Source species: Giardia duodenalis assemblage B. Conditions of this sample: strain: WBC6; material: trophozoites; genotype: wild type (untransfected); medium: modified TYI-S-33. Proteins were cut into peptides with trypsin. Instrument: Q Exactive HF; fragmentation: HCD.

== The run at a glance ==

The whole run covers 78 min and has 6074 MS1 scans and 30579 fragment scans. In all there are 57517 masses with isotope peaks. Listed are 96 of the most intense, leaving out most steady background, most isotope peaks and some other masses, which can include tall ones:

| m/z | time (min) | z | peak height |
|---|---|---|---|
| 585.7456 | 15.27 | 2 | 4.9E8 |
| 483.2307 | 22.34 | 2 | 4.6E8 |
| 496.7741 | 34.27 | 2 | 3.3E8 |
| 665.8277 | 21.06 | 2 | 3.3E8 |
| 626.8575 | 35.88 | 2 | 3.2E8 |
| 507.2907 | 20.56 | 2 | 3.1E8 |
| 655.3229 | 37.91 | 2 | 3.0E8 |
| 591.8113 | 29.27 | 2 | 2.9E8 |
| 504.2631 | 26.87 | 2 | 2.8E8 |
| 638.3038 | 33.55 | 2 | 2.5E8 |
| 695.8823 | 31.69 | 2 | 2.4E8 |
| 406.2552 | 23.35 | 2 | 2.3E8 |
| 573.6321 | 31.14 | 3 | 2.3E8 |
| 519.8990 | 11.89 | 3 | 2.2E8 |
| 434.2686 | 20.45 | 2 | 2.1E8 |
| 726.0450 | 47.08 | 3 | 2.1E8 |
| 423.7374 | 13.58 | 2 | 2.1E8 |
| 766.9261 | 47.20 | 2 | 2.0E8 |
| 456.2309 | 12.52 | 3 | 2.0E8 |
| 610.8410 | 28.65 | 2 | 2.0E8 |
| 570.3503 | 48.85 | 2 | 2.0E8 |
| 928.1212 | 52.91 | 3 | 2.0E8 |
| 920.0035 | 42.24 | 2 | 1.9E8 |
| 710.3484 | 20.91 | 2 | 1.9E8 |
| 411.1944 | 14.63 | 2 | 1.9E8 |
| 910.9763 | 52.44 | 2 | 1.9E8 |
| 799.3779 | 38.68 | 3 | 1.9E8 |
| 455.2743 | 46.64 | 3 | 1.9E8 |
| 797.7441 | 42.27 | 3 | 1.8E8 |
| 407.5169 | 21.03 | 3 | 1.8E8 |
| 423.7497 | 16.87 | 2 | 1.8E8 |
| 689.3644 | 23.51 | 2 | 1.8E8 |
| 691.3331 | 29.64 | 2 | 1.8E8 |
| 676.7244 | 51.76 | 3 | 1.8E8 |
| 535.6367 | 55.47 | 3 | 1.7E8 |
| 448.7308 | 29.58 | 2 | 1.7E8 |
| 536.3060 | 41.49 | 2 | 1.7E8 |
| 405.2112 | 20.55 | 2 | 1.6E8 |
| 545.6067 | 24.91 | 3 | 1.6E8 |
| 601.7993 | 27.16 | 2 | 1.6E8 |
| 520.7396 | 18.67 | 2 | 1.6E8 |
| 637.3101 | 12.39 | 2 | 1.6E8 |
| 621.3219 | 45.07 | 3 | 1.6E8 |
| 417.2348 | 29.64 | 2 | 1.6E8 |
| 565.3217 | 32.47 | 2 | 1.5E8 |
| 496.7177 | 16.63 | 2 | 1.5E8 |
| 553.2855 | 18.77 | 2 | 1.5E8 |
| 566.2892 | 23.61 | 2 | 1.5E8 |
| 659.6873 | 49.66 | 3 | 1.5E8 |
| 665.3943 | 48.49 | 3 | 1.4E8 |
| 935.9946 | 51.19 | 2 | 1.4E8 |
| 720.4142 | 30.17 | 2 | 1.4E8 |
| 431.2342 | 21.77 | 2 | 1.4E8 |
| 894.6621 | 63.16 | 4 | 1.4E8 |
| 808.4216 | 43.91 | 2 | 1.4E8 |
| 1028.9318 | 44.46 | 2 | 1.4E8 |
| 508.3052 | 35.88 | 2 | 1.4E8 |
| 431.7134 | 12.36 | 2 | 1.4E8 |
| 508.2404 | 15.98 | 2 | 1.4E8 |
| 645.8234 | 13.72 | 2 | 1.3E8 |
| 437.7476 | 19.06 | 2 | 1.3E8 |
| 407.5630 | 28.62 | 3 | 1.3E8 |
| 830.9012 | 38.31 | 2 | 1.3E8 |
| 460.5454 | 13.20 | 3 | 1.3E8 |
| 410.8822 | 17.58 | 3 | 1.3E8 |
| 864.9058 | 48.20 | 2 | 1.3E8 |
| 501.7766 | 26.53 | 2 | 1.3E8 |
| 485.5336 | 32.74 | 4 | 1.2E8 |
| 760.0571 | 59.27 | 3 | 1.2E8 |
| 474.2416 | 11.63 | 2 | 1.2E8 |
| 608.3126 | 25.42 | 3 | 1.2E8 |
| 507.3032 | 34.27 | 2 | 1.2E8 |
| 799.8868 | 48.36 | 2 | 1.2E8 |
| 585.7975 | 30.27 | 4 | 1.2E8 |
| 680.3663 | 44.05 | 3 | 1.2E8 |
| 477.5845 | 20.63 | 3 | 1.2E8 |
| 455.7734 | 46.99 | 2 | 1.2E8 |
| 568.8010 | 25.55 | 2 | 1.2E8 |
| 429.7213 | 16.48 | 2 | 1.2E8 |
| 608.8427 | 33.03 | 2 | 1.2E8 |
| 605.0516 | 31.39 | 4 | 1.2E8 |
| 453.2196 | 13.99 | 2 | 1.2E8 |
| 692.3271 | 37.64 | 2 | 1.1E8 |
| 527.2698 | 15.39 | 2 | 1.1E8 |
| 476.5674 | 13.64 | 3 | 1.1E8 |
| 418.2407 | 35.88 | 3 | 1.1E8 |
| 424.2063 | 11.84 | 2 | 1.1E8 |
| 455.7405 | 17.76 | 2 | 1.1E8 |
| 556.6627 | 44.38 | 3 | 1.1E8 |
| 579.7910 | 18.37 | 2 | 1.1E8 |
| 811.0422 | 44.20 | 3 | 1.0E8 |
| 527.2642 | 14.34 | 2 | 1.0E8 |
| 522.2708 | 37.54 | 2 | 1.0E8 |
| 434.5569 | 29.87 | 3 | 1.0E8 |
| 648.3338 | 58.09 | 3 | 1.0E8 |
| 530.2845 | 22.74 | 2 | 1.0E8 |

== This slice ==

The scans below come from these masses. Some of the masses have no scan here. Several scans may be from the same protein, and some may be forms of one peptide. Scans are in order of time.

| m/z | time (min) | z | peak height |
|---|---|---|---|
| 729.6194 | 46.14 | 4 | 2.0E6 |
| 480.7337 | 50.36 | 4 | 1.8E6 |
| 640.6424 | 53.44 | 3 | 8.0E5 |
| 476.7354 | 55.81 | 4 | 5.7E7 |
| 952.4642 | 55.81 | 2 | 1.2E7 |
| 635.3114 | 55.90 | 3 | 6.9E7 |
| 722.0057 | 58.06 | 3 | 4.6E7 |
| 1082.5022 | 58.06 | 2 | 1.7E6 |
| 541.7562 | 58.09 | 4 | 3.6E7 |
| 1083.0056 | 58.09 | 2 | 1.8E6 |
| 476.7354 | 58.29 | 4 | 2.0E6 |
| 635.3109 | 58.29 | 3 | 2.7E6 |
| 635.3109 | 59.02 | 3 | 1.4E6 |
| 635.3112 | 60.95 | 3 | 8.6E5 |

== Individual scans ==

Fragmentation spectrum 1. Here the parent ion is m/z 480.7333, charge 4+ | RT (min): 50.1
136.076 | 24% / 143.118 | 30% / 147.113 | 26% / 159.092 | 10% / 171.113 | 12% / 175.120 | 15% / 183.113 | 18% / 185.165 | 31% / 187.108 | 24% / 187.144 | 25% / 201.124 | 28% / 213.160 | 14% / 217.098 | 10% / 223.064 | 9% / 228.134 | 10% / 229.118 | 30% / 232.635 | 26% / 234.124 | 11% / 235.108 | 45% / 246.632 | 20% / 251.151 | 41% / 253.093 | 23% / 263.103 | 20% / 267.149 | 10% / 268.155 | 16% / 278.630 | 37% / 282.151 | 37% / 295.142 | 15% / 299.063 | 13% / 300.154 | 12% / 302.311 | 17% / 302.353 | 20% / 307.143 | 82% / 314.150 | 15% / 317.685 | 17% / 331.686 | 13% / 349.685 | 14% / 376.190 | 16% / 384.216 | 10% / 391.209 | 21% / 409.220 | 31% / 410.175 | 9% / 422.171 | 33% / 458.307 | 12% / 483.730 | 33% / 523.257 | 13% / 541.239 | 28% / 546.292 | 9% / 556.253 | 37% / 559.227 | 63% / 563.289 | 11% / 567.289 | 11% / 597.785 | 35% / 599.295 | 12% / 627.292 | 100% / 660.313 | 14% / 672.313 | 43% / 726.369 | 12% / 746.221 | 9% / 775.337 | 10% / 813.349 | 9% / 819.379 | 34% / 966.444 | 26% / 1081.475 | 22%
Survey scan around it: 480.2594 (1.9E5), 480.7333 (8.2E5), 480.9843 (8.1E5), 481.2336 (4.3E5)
Proposed peptides:
* LHSAM[+15.9949]AVLDFFLHDC[+57.0215]K - 0.99
Protein: ornithine carbamoyltransferase (QR46_4600, A0A132NMX2)
Fragment matches: 147.113 is y1; 307.143 is y2; 422.171 is y3; 559.227 is y4; 672.313 is y5; 819.379 is y6; 966.444 is y7; 483.730 is y7^2+; 1081.475 is y8; 541.239 is y8^2+; 597.785 is y9^2+; 251.151 is b2; 409.220 is b4; 556.253 is b5; 278.630 is b5^2+; 627.292 is b6; 314.150 is b6^2+; 726.369 is b7; 391.209 is b4-18; 599.295 is a6; 143.118 is internal-AV-28; 171.113 is internal-AV; 185.165 is internal-VL-28; 201.124 is internal-LD-28; 213.160 is internal-VL; 229.118 is internal-LD; 235.108 is internal-DF-28; 253.093 is internal-HD; 263.103 is internal-DF; 267.149 is internal-FF-28; 295.142 is internal-FF; 523.257 is internal-LDFF

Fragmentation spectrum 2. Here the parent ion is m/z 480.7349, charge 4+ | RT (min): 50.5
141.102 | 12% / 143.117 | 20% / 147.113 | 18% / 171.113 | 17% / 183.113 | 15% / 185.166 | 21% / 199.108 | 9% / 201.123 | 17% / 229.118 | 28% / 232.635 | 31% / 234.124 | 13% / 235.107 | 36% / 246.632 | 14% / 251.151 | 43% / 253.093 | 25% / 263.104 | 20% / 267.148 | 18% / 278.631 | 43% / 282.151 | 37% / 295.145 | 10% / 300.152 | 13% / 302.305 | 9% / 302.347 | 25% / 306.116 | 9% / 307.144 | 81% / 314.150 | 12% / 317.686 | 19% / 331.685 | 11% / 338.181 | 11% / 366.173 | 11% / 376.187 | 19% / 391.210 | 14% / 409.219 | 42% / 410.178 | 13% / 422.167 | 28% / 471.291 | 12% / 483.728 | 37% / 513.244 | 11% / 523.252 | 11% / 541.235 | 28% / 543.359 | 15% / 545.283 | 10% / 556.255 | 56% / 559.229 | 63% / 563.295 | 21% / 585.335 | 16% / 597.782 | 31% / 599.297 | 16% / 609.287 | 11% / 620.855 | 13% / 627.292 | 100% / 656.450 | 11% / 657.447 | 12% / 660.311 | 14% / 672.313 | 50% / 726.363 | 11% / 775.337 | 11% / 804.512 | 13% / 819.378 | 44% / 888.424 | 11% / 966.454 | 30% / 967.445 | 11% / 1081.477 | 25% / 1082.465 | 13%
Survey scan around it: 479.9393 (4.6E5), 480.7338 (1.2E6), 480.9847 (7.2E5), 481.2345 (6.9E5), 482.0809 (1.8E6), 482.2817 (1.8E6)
The same precursor as scan 1 and at about the same time. The peaks in common include that scan's y3, y4, y5, y6, y7, y7^2+, y8 and y9^2+.
Proposed peptides:
* LHSAM[+15.9949]AVLDFFLHDC[+57.0215]K - 0.99
Protein: ornithine carbamoyltransferase (QR46_4600, A0A132NMX2)
Fragment matches: 147.113 is y1; 307.144 is y2; 422.167 is y3; 559.229 is y4; 672.313 is y5; 819.378 is y6; 966.454 is y7; 483.728 is y7^2+; 1081.477 is y8; 597.782 is y9^2+; 251.151 is b2; 338.181 is b3; 409.219 is b4; 556.255 is b5; 278.631 is b5^2+; 627.292 is b6; 314.150 is b6^2+; 726.363 is b7; 391.210 is b4-18; 563.295 is b6-64; 609.287 is b6-18; 599.297 is a6; 143.117 is internal-AV-28; 171.113 is internal-AV; 201.123 is internal-LD-28; 229.118 is internal-LD; 235.107 is internal-DF-28; 253.093 is internal-HD; 263.104 is internal-DF; 267.148 is internal-FF-28; 295.145 is internal-FF; 376.187 is internal-LDF; 513.244 is internal-FLHD; 523.252 is internal-LDFF; 545.283 is internal-FFLH

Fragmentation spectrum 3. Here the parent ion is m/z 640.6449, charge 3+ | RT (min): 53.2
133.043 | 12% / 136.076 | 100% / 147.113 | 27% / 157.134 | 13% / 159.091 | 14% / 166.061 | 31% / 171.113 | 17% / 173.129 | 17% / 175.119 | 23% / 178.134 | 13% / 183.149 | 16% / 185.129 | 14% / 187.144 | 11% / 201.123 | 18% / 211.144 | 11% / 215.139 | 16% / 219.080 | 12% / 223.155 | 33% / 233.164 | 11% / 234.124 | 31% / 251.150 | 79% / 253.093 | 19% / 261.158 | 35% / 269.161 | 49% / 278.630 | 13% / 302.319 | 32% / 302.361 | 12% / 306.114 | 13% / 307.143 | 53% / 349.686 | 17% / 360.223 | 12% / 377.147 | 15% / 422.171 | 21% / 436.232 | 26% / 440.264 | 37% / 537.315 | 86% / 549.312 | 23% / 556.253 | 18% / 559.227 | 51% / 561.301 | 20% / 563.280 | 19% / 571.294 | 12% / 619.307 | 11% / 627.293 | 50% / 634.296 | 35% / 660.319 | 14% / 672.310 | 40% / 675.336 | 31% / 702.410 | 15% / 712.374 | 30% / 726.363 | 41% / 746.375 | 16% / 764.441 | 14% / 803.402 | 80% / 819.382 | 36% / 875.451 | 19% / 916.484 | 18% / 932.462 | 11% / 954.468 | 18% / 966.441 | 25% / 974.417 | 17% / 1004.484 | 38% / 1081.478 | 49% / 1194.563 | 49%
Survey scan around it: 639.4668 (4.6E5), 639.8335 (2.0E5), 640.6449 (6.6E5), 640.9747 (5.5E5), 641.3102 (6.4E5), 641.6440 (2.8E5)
The same neutral mass as scan 2, at another charge, but 3 min later. Shared peaks include that scan's y1, y2, y3, y4, y5, y6, y7 and y8.
Proposed peptides:
* LHSAM[+15.9949]AVLDFFLHDC[+57.0215]K - 0.99
Protein: ornithine carbamoyltransferase (QR46_4600, A0A132NMX2)
Fragment matches: 147.113 is y1; 307.143 is y2; 422.171 is y3; 559.227 is y4; 672.310 is y5; 819.382 is y6; 966.441 is y7; 1081.478 is y8; 1194.563 is y9; 251.150 is b2; 556.253 is b5; 278.630 is b5^2+; 627.293 is b6; 726.363 is b7; 954.468 is b9; 223.155 is a2; 619.307 is p-64^3+; 306.114 is internal-SAM[+15.9949]; 377.147 is internal-SAM[+15.9949]A; 133.043 is C(cam) immonium

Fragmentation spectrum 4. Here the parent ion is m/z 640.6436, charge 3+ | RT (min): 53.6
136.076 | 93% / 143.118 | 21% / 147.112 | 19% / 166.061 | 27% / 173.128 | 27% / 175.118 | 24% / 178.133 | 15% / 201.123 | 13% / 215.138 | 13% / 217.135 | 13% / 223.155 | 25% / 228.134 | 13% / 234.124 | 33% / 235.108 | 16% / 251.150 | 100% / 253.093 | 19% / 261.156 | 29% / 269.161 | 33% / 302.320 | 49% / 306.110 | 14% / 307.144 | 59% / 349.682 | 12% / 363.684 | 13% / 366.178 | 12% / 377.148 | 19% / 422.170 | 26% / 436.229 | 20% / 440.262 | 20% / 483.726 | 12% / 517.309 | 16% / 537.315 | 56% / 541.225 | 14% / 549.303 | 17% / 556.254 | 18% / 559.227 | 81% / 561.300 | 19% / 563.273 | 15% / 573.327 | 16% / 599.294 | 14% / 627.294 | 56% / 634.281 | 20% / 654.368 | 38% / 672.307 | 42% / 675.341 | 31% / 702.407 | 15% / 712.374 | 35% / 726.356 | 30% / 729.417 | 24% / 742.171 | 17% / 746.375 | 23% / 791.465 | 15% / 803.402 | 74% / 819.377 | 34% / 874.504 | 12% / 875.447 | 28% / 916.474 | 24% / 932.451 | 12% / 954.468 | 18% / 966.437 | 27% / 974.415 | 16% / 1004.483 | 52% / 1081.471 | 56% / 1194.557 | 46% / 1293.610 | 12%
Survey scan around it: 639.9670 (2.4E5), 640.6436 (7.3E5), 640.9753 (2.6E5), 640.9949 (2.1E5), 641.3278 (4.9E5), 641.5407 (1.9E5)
Same neutral mass as scan 2, at another charge, but 3 min later. Recurring here: scan 2's y2, y3, y4, y5, y6, y7, y7^2+ and y8.
Proposed peptides:
* LHSAM[+15.9949]AVLDFFLHDC[+57.0215]K - 0.99
Protein: ornithine carbamoyltransferase (QR46_4600, A0A132NMX2)
Fragment matches: 147.112 is y1; 307.144 is y2; 422.170 is y3; 559.227 is y4; 672.307 is y5; 819.377 is y6; 966.437 is y7; 483.726 is y7^2+; 1081.471 is y8; 1194.557 is y9; 1293.610 is y10; 251.150 is b2; 556.254 is b5; 627.294 is b6; 726.356 is b7; 363.684 is b7^2+; 954.468 is b9; 541.225 is y4-18; 223.155 is a2; 599.294 is a6; 306.110 is internal-SAM[+15.9949]; 366.178 is internal-LHD; 377.148 is internal-SAM[+15.9949]A

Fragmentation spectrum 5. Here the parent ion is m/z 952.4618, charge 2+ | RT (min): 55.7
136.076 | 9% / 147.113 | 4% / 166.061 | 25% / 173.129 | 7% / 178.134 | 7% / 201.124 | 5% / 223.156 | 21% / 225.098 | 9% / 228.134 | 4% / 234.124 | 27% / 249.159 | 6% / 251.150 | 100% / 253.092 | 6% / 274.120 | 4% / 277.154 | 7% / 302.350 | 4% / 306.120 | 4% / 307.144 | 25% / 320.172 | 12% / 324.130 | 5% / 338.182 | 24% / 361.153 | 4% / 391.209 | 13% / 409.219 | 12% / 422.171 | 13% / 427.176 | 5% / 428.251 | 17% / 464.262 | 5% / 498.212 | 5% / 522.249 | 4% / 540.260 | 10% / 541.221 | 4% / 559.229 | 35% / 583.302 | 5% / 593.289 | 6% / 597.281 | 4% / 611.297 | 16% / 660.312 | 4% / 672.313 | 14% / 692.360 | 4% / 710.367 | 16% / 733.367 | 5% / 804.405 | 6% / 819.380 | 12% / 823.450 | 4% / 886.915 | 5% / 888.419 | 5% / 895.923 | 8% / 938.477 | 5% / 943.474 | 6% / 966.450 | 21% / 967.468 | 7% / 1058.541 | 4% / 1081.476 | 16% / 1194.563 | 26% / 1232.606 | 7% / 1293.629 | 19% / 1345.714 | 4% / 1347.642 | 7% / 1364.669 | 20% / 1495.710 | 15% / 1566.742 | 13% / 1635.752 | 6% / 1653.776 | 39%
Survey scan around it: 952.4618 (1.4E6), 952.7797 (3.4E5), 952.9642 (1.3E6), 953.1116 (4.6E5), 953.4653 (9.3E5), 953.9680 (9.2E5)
Against scan 1, this peptide measures about 16.00 Da lighter. The peaks in common include that scan's y1, y2, y3, y4, y5, y6, y7 and y8. Moved by the same mass: that scan's b5 to 540.260, b6 to 611.297, b7 to 710.367.
Proposed peptides:
* LHSAMAVLDFFLHDC[+57.0215]K - 0.99
Protein: ornithine carbamoyltransferase (QR46_4600, A0A132NMX2)
Fragment matches: 147.113 is y1; 307.144 is y2; 422.171 is y3; 559.229 is y4; 672.313 is y5; 819.380 is y6; 966.450 is y7; 1081.476 is y8; 1194.563 is y9; 1293.629 is y10; 1364.669 is y11; 1495.710 is y12; 1566.742 is y13; 1653.776 is y14; 895.923 is y15^2+; 251.150 is b2; 338.182 is b3; 409.219 is b4; 540.260 is b5; 611.297 is b6; 710.367 is b7; 823.450 is b8; 938.477 is b9; 1232.606 is b11; 541.221 is y4-18; 1347.642 is y11-17; 1635.752 is y14-18; 886.915 is y15-18^2+; 320.172 is b3-18; 391.209 is b4-18; 522.249 is b5-18; 593.289 is b6-18; 692.360 is b7-18; 223.156 is a2; 583.302 is a6; 225.098 is internal-HS; 253.092 is internal-HD; 274.120 is internal-AMA; 361.153 is internal-SAMA; 427.176 is internal-HSAM

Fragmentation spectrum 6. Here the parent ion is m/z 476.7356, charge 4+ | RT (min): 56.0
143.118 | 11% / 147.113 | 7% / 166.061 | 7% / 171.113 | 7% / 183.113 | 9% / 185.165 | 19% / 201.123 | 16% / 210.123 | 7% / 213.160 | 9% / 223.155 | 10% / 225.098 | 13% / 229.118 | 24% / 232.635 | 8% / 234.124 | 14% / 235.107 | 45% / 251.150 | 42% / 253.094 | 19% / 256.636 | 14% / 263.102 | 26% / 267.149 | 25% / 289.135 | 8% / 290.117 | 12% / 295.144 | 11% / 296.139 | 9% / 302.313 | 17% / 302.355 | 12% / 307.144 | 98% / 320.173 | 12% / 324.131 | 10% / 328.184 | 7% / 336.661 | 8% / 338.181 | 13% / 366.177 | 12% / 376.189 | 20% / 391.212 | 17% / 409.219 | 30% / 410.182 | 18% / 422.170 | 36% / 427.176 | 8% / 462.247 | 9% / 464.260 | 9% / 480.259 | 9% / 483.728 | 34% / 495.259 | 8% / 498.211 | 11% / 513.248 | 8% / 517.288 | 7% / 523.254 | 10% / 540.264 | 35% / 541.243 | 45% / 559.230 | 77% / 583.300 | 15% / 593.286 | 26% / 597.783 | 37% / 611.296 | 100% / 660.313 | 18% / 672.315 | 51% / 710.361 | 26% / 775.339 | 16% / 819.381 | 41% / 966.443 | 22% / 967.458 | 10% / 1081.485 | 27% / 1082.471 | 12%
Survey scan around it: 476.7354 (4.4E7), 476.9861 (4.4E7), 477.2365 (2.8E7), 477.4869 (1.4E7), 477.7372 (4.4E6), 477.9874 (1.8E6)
The same neutral mass as scan 5, at another charge and at about the same time. Recurring here: that scan's y1, y2, y3, y4, y5, y6, y7 and y8.
Proposed peptides:
* LHSAMAVLDFFLHDC[+57.0215]K - 0.99
Protein: ornithine carbamoyltransferase (QR46_4600, A0A132NMX2)
Fragment matches: 147.113 is y1; 307.144 is y2; 422.170 is y3; 559.230 is y4; 672.315 is y5; 336.661 is y5^2+; 819.381 is y6; 966.443 is y7; 483.728 is y7^2+; 1081.485 is y8; 541.243 is y8^2+; 597.783 is y9^2+; 251.150 is b2; 338.181 is b3; 409.219 is b4; 540.264 is b5; 611.296 is b6; 710.361 is b7; 289.135 is y2-18; 290.117 is y2-17; 320.173 is b3-18; 391.212 is b4-18; 593.286 is b6-18; 223.155 is a2; 583.300 is a6; 143.118 is internal-AV-28; 171.113 is internal-AV; 185.165 is internal-VL-28; 201.123 is internal-LD-28; 213.160 is internal-VL; 225.098 is internal-HS; 229.118 is internal-LD; 235.107 is internal-DF-28; 253.094 is internal-HD; 263.102 is internal-DF; 267.149 is internal-FF-28; 295.144 is internal-FF; 328.184 is internal-VLD; 366.177 is internal-LHD; 376.189 is internal-LDF; 427.176 is internal-HSAM; 513.248 is internal-FLHD; 523.254 is internal-LDFF

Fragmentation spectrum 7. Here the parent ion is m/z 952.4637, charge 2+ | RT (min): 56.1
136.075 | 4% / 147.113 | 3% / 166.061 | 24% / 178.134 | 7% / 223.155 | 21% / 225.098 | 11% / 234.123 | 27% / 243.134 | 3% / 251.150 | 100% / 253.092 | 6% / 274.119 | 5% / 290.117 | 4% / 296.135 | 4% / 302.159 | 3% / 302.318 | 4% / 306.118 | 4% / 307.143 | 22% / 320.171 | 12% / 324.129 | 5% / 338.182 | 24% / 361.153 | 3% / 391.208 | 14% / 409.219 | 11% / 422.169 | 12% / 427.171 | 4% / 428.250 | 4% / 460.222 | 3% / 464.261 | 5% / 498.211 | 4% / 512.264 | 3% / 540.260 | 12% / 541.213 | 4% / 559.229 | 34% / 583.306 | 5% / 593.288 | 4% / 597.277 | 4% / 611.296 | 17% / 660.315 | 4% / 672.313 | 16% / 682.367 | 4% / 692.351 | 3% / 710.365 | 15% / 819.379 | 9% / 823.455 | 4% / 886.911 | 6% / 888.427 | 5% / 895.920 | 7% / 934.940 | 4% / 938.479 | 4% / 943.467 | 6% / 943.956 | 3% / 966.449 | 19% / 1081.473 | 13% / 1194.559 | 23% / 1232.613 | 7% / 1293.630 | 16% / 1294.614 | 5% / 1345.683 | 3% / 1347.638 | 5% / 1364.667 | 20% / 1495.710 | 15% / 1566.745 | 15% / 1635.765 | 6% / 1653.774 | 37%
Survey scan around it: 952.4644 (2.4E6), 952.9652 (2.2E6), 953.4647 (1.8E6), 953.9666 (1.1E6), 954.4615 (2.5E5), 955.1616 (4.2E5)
Same neutral mass as scan 6, in a different charge state and at about the same time. The peaks in common include scan 6's y1, y2, y3, y4, y5, y6, y7 and y8.
Proposed peptides:
* LHSAMAVLDFFLHDC[+57.0215]K - 0.99
Protein: ornithine carbamoyltransferase (QR46_4600, A0A132NMX2)
Fragment matches: 147.113 is y1; 307.143 is y2; 422.169 is y3; 559.229 is y4; 672.313 is y5; 819.379 is y6; 966.449 is y7; 1081.473 is y8; 1194.559 is y9; 1293.630 is y10; 1364.667 is y11; 1495.710 is y12; 1566.745 is y13; 1653.774 is y14; 895.920 is y15^2+; 251.150 is b2; 338.182 is b3; 409.219 is b4; 540.260 is b5; 611.296 is b6; 710.365 is b7; 823.455 is b8; 938.479 is b9; 1232.613 is b11; 290.117 is y2-17; 541.213 is y4-18; 1347.638 is y11-17; 1635.765 is y14-18; 886.911 is y15-18^2+; 320.171 is b3-18; 391.208 is b4-18; 593.288 is b6-18; 692.351 is b7-18; 223.155 is a2; 512.264 is a5; 583.306 is a6; 682.367 is a7; 943.956 is p-17^2+; 225.098 is internal-HS; 253.092 is internal-HD; 296.135 is internal-HSA; 361.153 is internal-SAMA

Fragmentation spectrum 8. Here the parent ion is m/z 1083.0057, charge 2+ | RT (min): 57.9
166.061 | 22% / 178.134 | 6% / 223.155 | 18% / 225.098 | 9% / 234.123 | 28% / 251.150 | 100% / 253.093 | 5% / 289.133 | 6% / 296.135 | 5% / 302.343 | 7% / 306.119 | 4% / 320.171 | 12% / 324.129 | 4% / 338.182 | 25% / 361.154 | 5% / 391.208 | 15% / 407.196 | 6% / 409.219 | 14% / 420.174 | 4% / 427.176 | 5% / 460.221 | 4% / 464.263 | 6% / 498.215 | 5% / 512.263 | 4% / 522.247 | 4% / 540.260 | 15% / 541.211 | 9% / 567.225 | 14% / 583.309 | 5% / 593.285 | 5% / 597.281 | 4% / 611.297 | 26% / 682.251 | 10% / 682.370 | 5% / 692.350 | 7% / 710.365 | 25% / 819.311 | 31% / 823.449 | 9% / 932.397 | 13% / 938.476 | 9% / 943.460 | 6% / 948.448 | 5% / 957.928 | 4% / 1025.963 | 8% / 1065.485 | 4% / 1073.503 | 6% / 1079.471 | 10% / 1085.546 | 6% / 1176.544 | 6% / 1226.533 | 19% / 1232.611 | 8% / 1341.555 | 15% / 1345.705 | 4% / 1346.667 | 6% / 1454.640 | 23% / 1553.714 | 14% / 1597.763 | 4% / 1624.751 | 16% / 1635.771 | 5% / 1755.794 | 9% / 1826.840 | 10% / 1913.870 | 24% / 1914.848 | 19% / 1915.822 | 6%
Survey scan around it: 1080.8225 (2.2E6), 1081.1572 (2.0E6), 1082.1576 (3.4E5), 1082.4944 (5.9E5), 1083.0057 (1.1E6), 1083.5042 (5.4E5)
Proposed peptides:
* LHSAMAVLDFFLHDC[+57.0215]KME with an M+1 precursor - 0.99
Protein: ornithine carbamoyltransferase (QR46_4600, A0A132NMX2)
Fragment matches: 407.196 is y3; 567.225 is y4; 682.251 is y5; 819.311 is y6; 932.397 is y7; 1079.471 is y8; 1226.533 is y9; 1341.555 is y10; 1454.640 is y11; 1553.714 is y12; 1624.751 is y13; 1755.794 is y14; 1826.840 is y15; 1913.870 is y16; 1025.963 is y17^2+; 251.150 is b2; 338.182 is b3; 409.219 is b4; 540.260 is b5; 611.297 is b6; 710.365 is b7; 823.449 is b8; 938.476 is b9; 1085.546 is b10; 1232.611 is b11; 1345.705 is b12; 943.460 is b16^2+; 320.171 is b3-18; 391.208 is b4-18; 522.247 is b5-18; 593.285 is b6-18; 692.350 is b7-18; 223.155 is a2; 512.263 is a5; 682.370 is a7; 1073.503 is p-18^2+; 225.098 is internal-HS; 253.093 is internal-HD; 289.133 is internal-C[+57.0215]K; 296.135 is internal-HSA; 361.154 is internal-SAMA; 420.174 is internal-C[+57.0215]KM; 427.176 is internal-HSAM

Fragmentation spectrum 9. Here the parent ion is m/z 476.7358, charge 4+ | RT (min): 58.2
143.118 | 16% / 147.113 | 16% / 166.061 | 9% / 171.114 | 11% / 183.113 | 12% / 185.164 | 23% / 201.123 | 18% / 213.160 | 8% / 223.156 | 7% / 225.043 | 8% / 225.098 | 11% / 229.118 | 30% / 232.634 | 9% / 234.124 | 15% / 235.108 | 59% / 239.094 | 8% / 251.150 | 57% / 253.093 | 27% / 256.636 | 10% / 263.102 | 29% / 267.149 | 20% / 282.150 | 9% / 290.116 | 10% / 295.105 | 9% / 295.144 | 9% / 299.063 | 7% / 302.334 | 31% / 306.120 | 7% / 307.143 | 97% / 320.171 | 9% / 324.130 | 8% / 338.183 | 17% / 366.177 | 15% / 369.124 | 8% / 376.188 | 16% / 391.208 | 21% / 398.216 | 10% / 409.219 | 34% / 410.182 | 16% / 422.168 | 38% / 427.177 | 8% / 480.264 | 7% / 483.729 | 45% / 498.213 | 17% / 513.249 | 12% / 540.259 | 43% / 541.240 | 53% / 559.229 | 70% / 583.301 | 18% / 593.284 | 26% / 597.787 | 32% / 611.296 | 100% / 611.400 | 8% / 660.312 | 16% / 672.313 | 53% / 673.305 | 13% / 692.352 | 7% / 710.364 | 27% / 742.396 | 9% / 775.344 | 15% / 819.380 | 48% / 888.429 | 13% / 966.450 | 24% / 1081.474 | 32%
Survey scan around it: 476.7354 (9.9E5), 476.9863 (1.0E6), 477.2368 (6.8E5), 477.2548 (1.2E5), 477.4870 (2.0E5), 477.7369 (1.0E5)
Same precursor as scan 6, but 2 min later. Recurring here: that scan's y4, y5, y6, y7, y7^2+, y8, y8^2+ and y9^2+.
Proposed peptides:
* LHSAMAVLDFFLHDC[+57.0215]K - 0.99
Protein: ornithine carbamoyltransferase (QR46_4600, A0A132NMX2)
Fragment matches: 147.113 is y1; 307.143 is y2; 422.168 is y3; 559.229 is y4; 672.313 is y5; 819.380 is y6; 966.450 is y7; 483.729 is y7^2+; 1081.474 is y8; 541.240 is y8^2+; 597.787 is y9^2+; 251.150 is b2; 338.183 is b3; 409.219 is b4; 540.259 is b5; 611.296 is b6; 710.364 is b7; 290.116 is y2-17; 320.171 is b3-18; 391.208 is b4-18; 593.284 is b6-18; 692.352 is b7-18; 223.156 is a2; 583.301 is a6; 143.118 is internal-AV-28; 171.114 is internal-AV; 185.164 is internal-VL-28; 201.123 is internal-LD-28; 213.160 is internal-VL; 225.098 is internal-HS; 229.118 is internal-LD; 235.108 is internal-DF-28; 253.093 is internal-HD; 263.102 is internal-DF; 267.149 is internal-FF-28; 295.144 is internal-FF; 366.177 is internal-LHD; 376.188 is internal-LDF; 398.216 is internal-FLH; 427.177 is internal-HSAM

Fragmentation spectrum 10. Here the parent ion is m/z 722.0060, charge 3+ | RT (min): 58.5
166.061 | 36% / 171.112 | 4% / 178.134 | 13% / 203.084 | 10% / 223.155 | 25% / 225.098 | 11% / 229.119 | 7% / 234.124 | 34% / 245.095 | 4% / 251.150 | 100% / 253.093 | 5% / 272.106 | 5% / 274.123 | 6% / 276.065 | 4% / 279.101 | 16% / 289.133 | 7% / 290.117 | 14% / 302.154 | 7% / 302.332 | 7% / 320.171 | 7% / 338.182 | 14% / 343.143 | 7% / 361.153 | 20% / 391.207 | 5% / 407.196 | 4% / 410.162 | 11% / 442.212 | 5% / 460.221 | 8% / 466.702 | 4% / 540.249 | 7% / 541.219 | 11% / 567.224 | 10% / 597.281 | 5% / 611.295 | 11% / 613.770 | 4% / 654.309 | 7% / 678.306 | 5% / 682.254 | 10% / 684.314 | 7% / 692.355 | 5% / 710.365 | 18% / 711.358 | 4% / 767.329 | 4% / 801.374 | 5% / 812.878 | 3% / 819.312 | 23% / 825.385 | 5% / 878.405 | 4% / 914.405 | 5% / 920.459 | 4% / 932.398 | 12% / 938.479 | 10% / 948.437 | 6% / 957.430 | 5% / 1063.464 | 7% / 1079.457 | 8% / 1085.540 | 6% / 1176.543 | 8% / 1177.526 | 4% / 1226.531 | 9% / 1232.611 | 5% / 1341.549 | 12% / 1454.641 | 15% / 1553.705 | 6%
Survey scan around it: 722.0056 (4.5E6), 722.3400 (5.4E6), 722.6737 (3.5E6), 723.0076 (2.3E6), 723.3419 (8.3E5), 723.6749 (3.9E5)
Compared with scan 9, this peptide measures about 260.08 Da heavier. Shared peaks include that scan's b2, b3, b6 and b7. Moved by the same mass: that scan's y1 to 407.196 (y3 here), y2 to 567.224 (y4 here), y3 to 682.254 (y5 here), y4 to 819.312 (y6 here), y5 to 932.398 (y7 here).
Proposed peptides:
* LHSAMAVLDFFLHDC[+57.0215]KME - 0.99
Protein: ornithine carbamoyltransferase (QR46_4600, A0A132NMX2)
Fragment matches: 279.101 is y2; 407.196 is y3; 567.224 is y4; 682.254 is y5; 819.312 is y6; 410.162 is y6^2+; 932.398 is y7; 466.702 is y7^2+; 1079.457 is y8; 1226.531 is y9; 613.770 is y9^2+; 1341.549 is y10; 1454.641 is y11; 1553.705 is y12; 812.878 is y13^2+; 878.405 is y14^2+; 957.430 is y16^2+; 684.314 is y17^3+; 251.150 is b2; 338.182 is b3; 611.295 is b6; 710.365 is b7; 938.479 is b9; 1085.540 is b10; 1232.611 is b11; 948.437 is y16-18^2+; 320.171 is b3-18; 391.207 is b4-18; 692.355 is b7-18; 920.459 is b9-18; 223.155 is a2; 171.112 is internal-AV; 203.084 is internal-AM; 225.098 is internal-HS; 229.119 is internal-LD; 253.093 is internal-HD; 272.106 is internal-SAM-18; 274.123 is internal-AMA; 276.065 is internal-DC[+57.0215]; 289.133 is internal-C[+57.0215]K; 290.117 is internal-SAM; 302.154 is internal-MAV; 361.153 is internal-SAMA; 541.219 is internal-HDC[+57.0215]K

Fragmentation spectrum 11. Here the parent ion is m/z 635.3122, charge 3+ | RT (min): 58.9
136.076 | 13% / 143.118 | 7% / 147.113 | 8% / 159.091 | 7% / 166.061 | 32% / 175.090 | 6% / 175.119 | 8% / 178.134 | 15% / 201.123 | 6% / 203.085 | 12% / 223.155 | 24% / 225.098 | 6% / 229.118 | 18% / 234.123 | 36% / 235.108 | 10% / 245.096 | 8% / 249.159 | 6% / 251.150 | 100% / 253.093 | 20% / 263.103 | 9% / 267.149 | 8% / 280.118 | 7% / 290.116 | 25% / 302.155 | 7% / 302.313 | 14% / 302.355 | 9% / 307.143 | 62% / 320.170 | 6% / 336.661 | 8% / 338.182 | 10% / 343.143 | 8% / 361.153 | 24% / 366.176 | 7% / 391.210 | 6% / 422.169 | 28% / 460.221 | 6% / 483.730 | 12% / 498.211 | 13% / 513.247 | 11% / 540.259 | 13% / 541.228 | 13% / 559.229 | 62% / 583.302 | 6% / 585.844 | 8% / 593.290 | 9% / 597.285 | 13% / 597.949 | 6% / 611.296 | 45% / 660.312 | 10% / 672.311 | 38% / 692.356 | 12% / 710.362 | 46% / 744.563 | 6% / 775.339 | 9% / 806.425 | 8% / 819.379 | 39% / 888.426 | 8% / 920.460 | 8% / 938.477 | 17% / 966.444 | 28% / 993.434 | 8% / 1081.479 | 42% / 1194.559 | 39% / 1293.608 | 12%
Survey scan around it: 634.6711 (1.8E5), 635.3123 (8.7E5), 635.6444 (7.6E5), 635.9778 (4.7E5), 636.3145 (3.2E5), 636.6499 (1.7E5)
The same neutral mass as scan 9, at another charge. Shared peaks include that scan's y2, y3, y4, y5, y6, y7, y7^2+ and y8.
Proposed peptides:
* LHSAMAVLDFFLHDC[+57.0215]K - 0.99
Protein: ornithine carbamoyltransferase (QR46_4600, A0A132NMX2)
Fragment matches: 147.113 is y1; 307.143 is y2; 422.169 is y3; 559.229 is y4; 280.118 is y4^2+; 672.311 is y5; 336.661 is y5^2+; 819.379 is y6; 966.444 is y7; 483.730 is y7^2+; 1081.479 is y8; 1194.559 is y9; 251.150 is b2; 338.182 is b3; 540.259 is b5; 611.296 is b6; 710.362 is b7; 938.477 is b9; 290.116 is y2-17; 320.170 is b3-18; 391.210 is b4-18; 593.290 is b6-18; 692.356 is b7-18; 920.460 is b9-18; 223.155 is a2; 583.302 is a6; 175.090 is internal-AM-28; 201.123 is internal-LD-28; 203.085 is internal-AM; 225.098 is internal-HS; 229.118 is internal-LD; 235.108 is internal-DF-28; 253.093 is internal-HD; 263.103 is internal-DF; 302.155 is internal-MAV; 361.153 is internal-SAMA; 366.176 is internal-LHD; 513.247 is internal-FLHD

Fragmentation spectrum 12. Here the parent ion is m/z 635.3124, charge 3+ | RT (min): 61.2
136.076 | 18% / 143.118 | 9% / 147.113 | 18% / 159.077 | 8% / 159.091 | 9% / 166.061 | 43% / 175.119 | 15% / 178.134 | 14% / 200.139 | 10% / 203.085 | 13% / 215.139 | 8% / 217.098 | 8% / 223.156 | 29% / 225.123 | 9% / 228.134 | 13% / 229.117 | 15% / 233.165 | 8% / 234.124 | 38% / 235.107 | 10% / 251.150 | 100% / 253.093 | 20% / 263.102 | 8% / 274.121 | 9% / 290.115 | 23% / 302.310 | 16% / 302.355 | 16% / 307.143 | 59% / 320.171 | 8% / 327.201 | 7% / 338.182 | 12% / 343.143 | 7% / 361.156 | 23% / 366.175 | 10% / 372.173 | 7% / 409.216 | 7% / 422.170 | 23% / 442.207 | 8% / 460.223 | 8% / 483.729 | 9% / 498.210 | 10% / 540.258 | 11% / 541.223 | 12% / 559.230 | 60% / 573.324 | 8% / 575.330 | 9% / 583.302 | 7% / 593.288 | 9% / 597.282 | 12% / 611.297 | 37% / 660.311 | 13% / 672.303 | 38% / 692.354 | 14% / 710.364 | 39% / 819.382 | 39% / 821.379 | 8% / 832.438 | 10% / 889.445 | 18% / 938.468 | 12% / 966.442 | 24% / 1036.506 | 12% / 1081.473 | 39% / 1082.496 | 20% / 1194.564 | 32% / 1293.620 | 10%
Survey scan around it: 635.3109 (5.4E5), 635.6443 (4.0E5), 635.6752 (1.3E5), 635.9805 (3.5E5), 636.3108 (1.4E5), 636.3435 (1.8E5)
The same precursor as scan 11, but 2 min later. The peaks in common include that scan's y3, y4, y5, y6, y7, y7^2+, y8 and y9.
Proposed peptides:
* LHSAMAVLDFFLHDC[+57.0215]K - 0.99
Protein: ornithine carbamoyltransferase (QR46_4600, A0A132NMX2)
Fragment matches: 147.113 is y1; 307.143 is y2; 422.170 is y3; 559.230 is y4; 672.303 is y5; 819.382 is y6; 966.442 is y7; 483.729 is y7^2+; 1081.473 is y8; 1194.564 is y9; 1293.620 is y10; 251.150 is b2; 338.182 is b3; 409.216 is b4; 540.258 is b5; 611.297 is b6; 710.364 is b7; 938.468 is b9; 290.115 is y2-17; 541.223 is y4-18; 320.171 is b3-18; 593.288 is b6-18; 692.354 is b7-18; 223.156 is a2; 583.302 is a6; 159.077 is internal-SA; 203.085 is internal-AM; 229.117 is internal-LD; 235.107 is internal-DF-28; 253.093 is internal-HD; 263.102 is internal-DF; 274.121 is internal-AMA; 366.175 is internal-LHD

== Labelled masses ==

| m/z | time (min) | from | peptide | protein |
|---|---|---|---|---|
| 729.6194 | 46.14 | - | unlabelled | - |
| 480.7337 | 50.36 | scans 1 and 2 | LHSAM[+15.9949]AVLDFFLHDC[+57.0215]K | ornithine carbamoyltransferase (A0A132NMX2) |
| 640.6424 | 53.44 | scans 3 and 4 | LHSAM[+15.9949]AVLDFFLHDC[+57.0215]K | ornithine carbamoyltransferase (A0A132NMX2) |
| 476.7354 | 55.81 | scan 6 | LHSAMAVLDFFLHDC[+57.0215]K | ornithine carbamoyltransferase (A0A132NMX2) |
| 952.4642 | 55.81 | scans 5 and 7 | LHSAMAVLDFFLHDC[+57.0215]K | ornithine carbamoyltransferase (A0A132NMX2) |
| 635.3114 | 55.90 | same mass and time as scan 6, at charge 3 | LHSAMAVLDFFLHDC[+57.0215]K | ornithine carbamoyltransferase (A0A132NMX2) |
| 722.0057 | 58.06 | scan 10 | LHSAMAVLDFFLHDC[+57.0215]KME | ornithine carbamoyltransferase (A0A132NMX2) |
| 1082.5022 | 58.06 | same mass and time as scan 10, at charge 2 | LHSAMAVLDFFLHDC[+57.0215]KME | ornithine carbamoyltransferase (A0A132NMX2) |
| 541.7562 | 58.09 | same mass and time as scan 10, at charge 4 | LHSAMAVLDFFLHDC[+57.0215]KME | ornithine carbamoyltransferase (A0A132NMX2) |
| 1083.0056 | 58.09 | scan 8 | LHSAMAVLDFFLHDC[+57.0215]KME with an M+1 precursor | ornithine carbamoyltransferase (A0A132NMX2) |
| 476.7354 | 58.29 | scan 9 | LHSAMAVLDFFLHDC[+57.0215]K | ornithine carbamoyltransferase (A0A132NMX2) |
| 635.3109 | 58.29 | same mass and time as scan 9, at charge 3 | LHSAMAVLDFFLHDC[+57.0215]K | ornithine carbamoyltransferase (A0A132NMX2) |
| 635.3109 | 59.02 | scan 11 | LHSAMAVLDFFLHDC[+57.0215]K | ornithine carbamoyltransferase (A0A132NMX2) |
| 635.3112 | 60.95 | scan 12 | LHSAMAVLDFFLHDC[+57.0215]K | ornithine carbamoyltransferase (A0A132NMX2) |

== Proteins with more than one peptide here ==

- Scans 1, 2, 3, 4, 5, 6, 7, 8, 9, 10, 11 and 12: 2 peptides of ornithine carbamoyltransferase (QR46_4600, A0A132NMX2). These scans cover residues 328-345 of its 345 residues.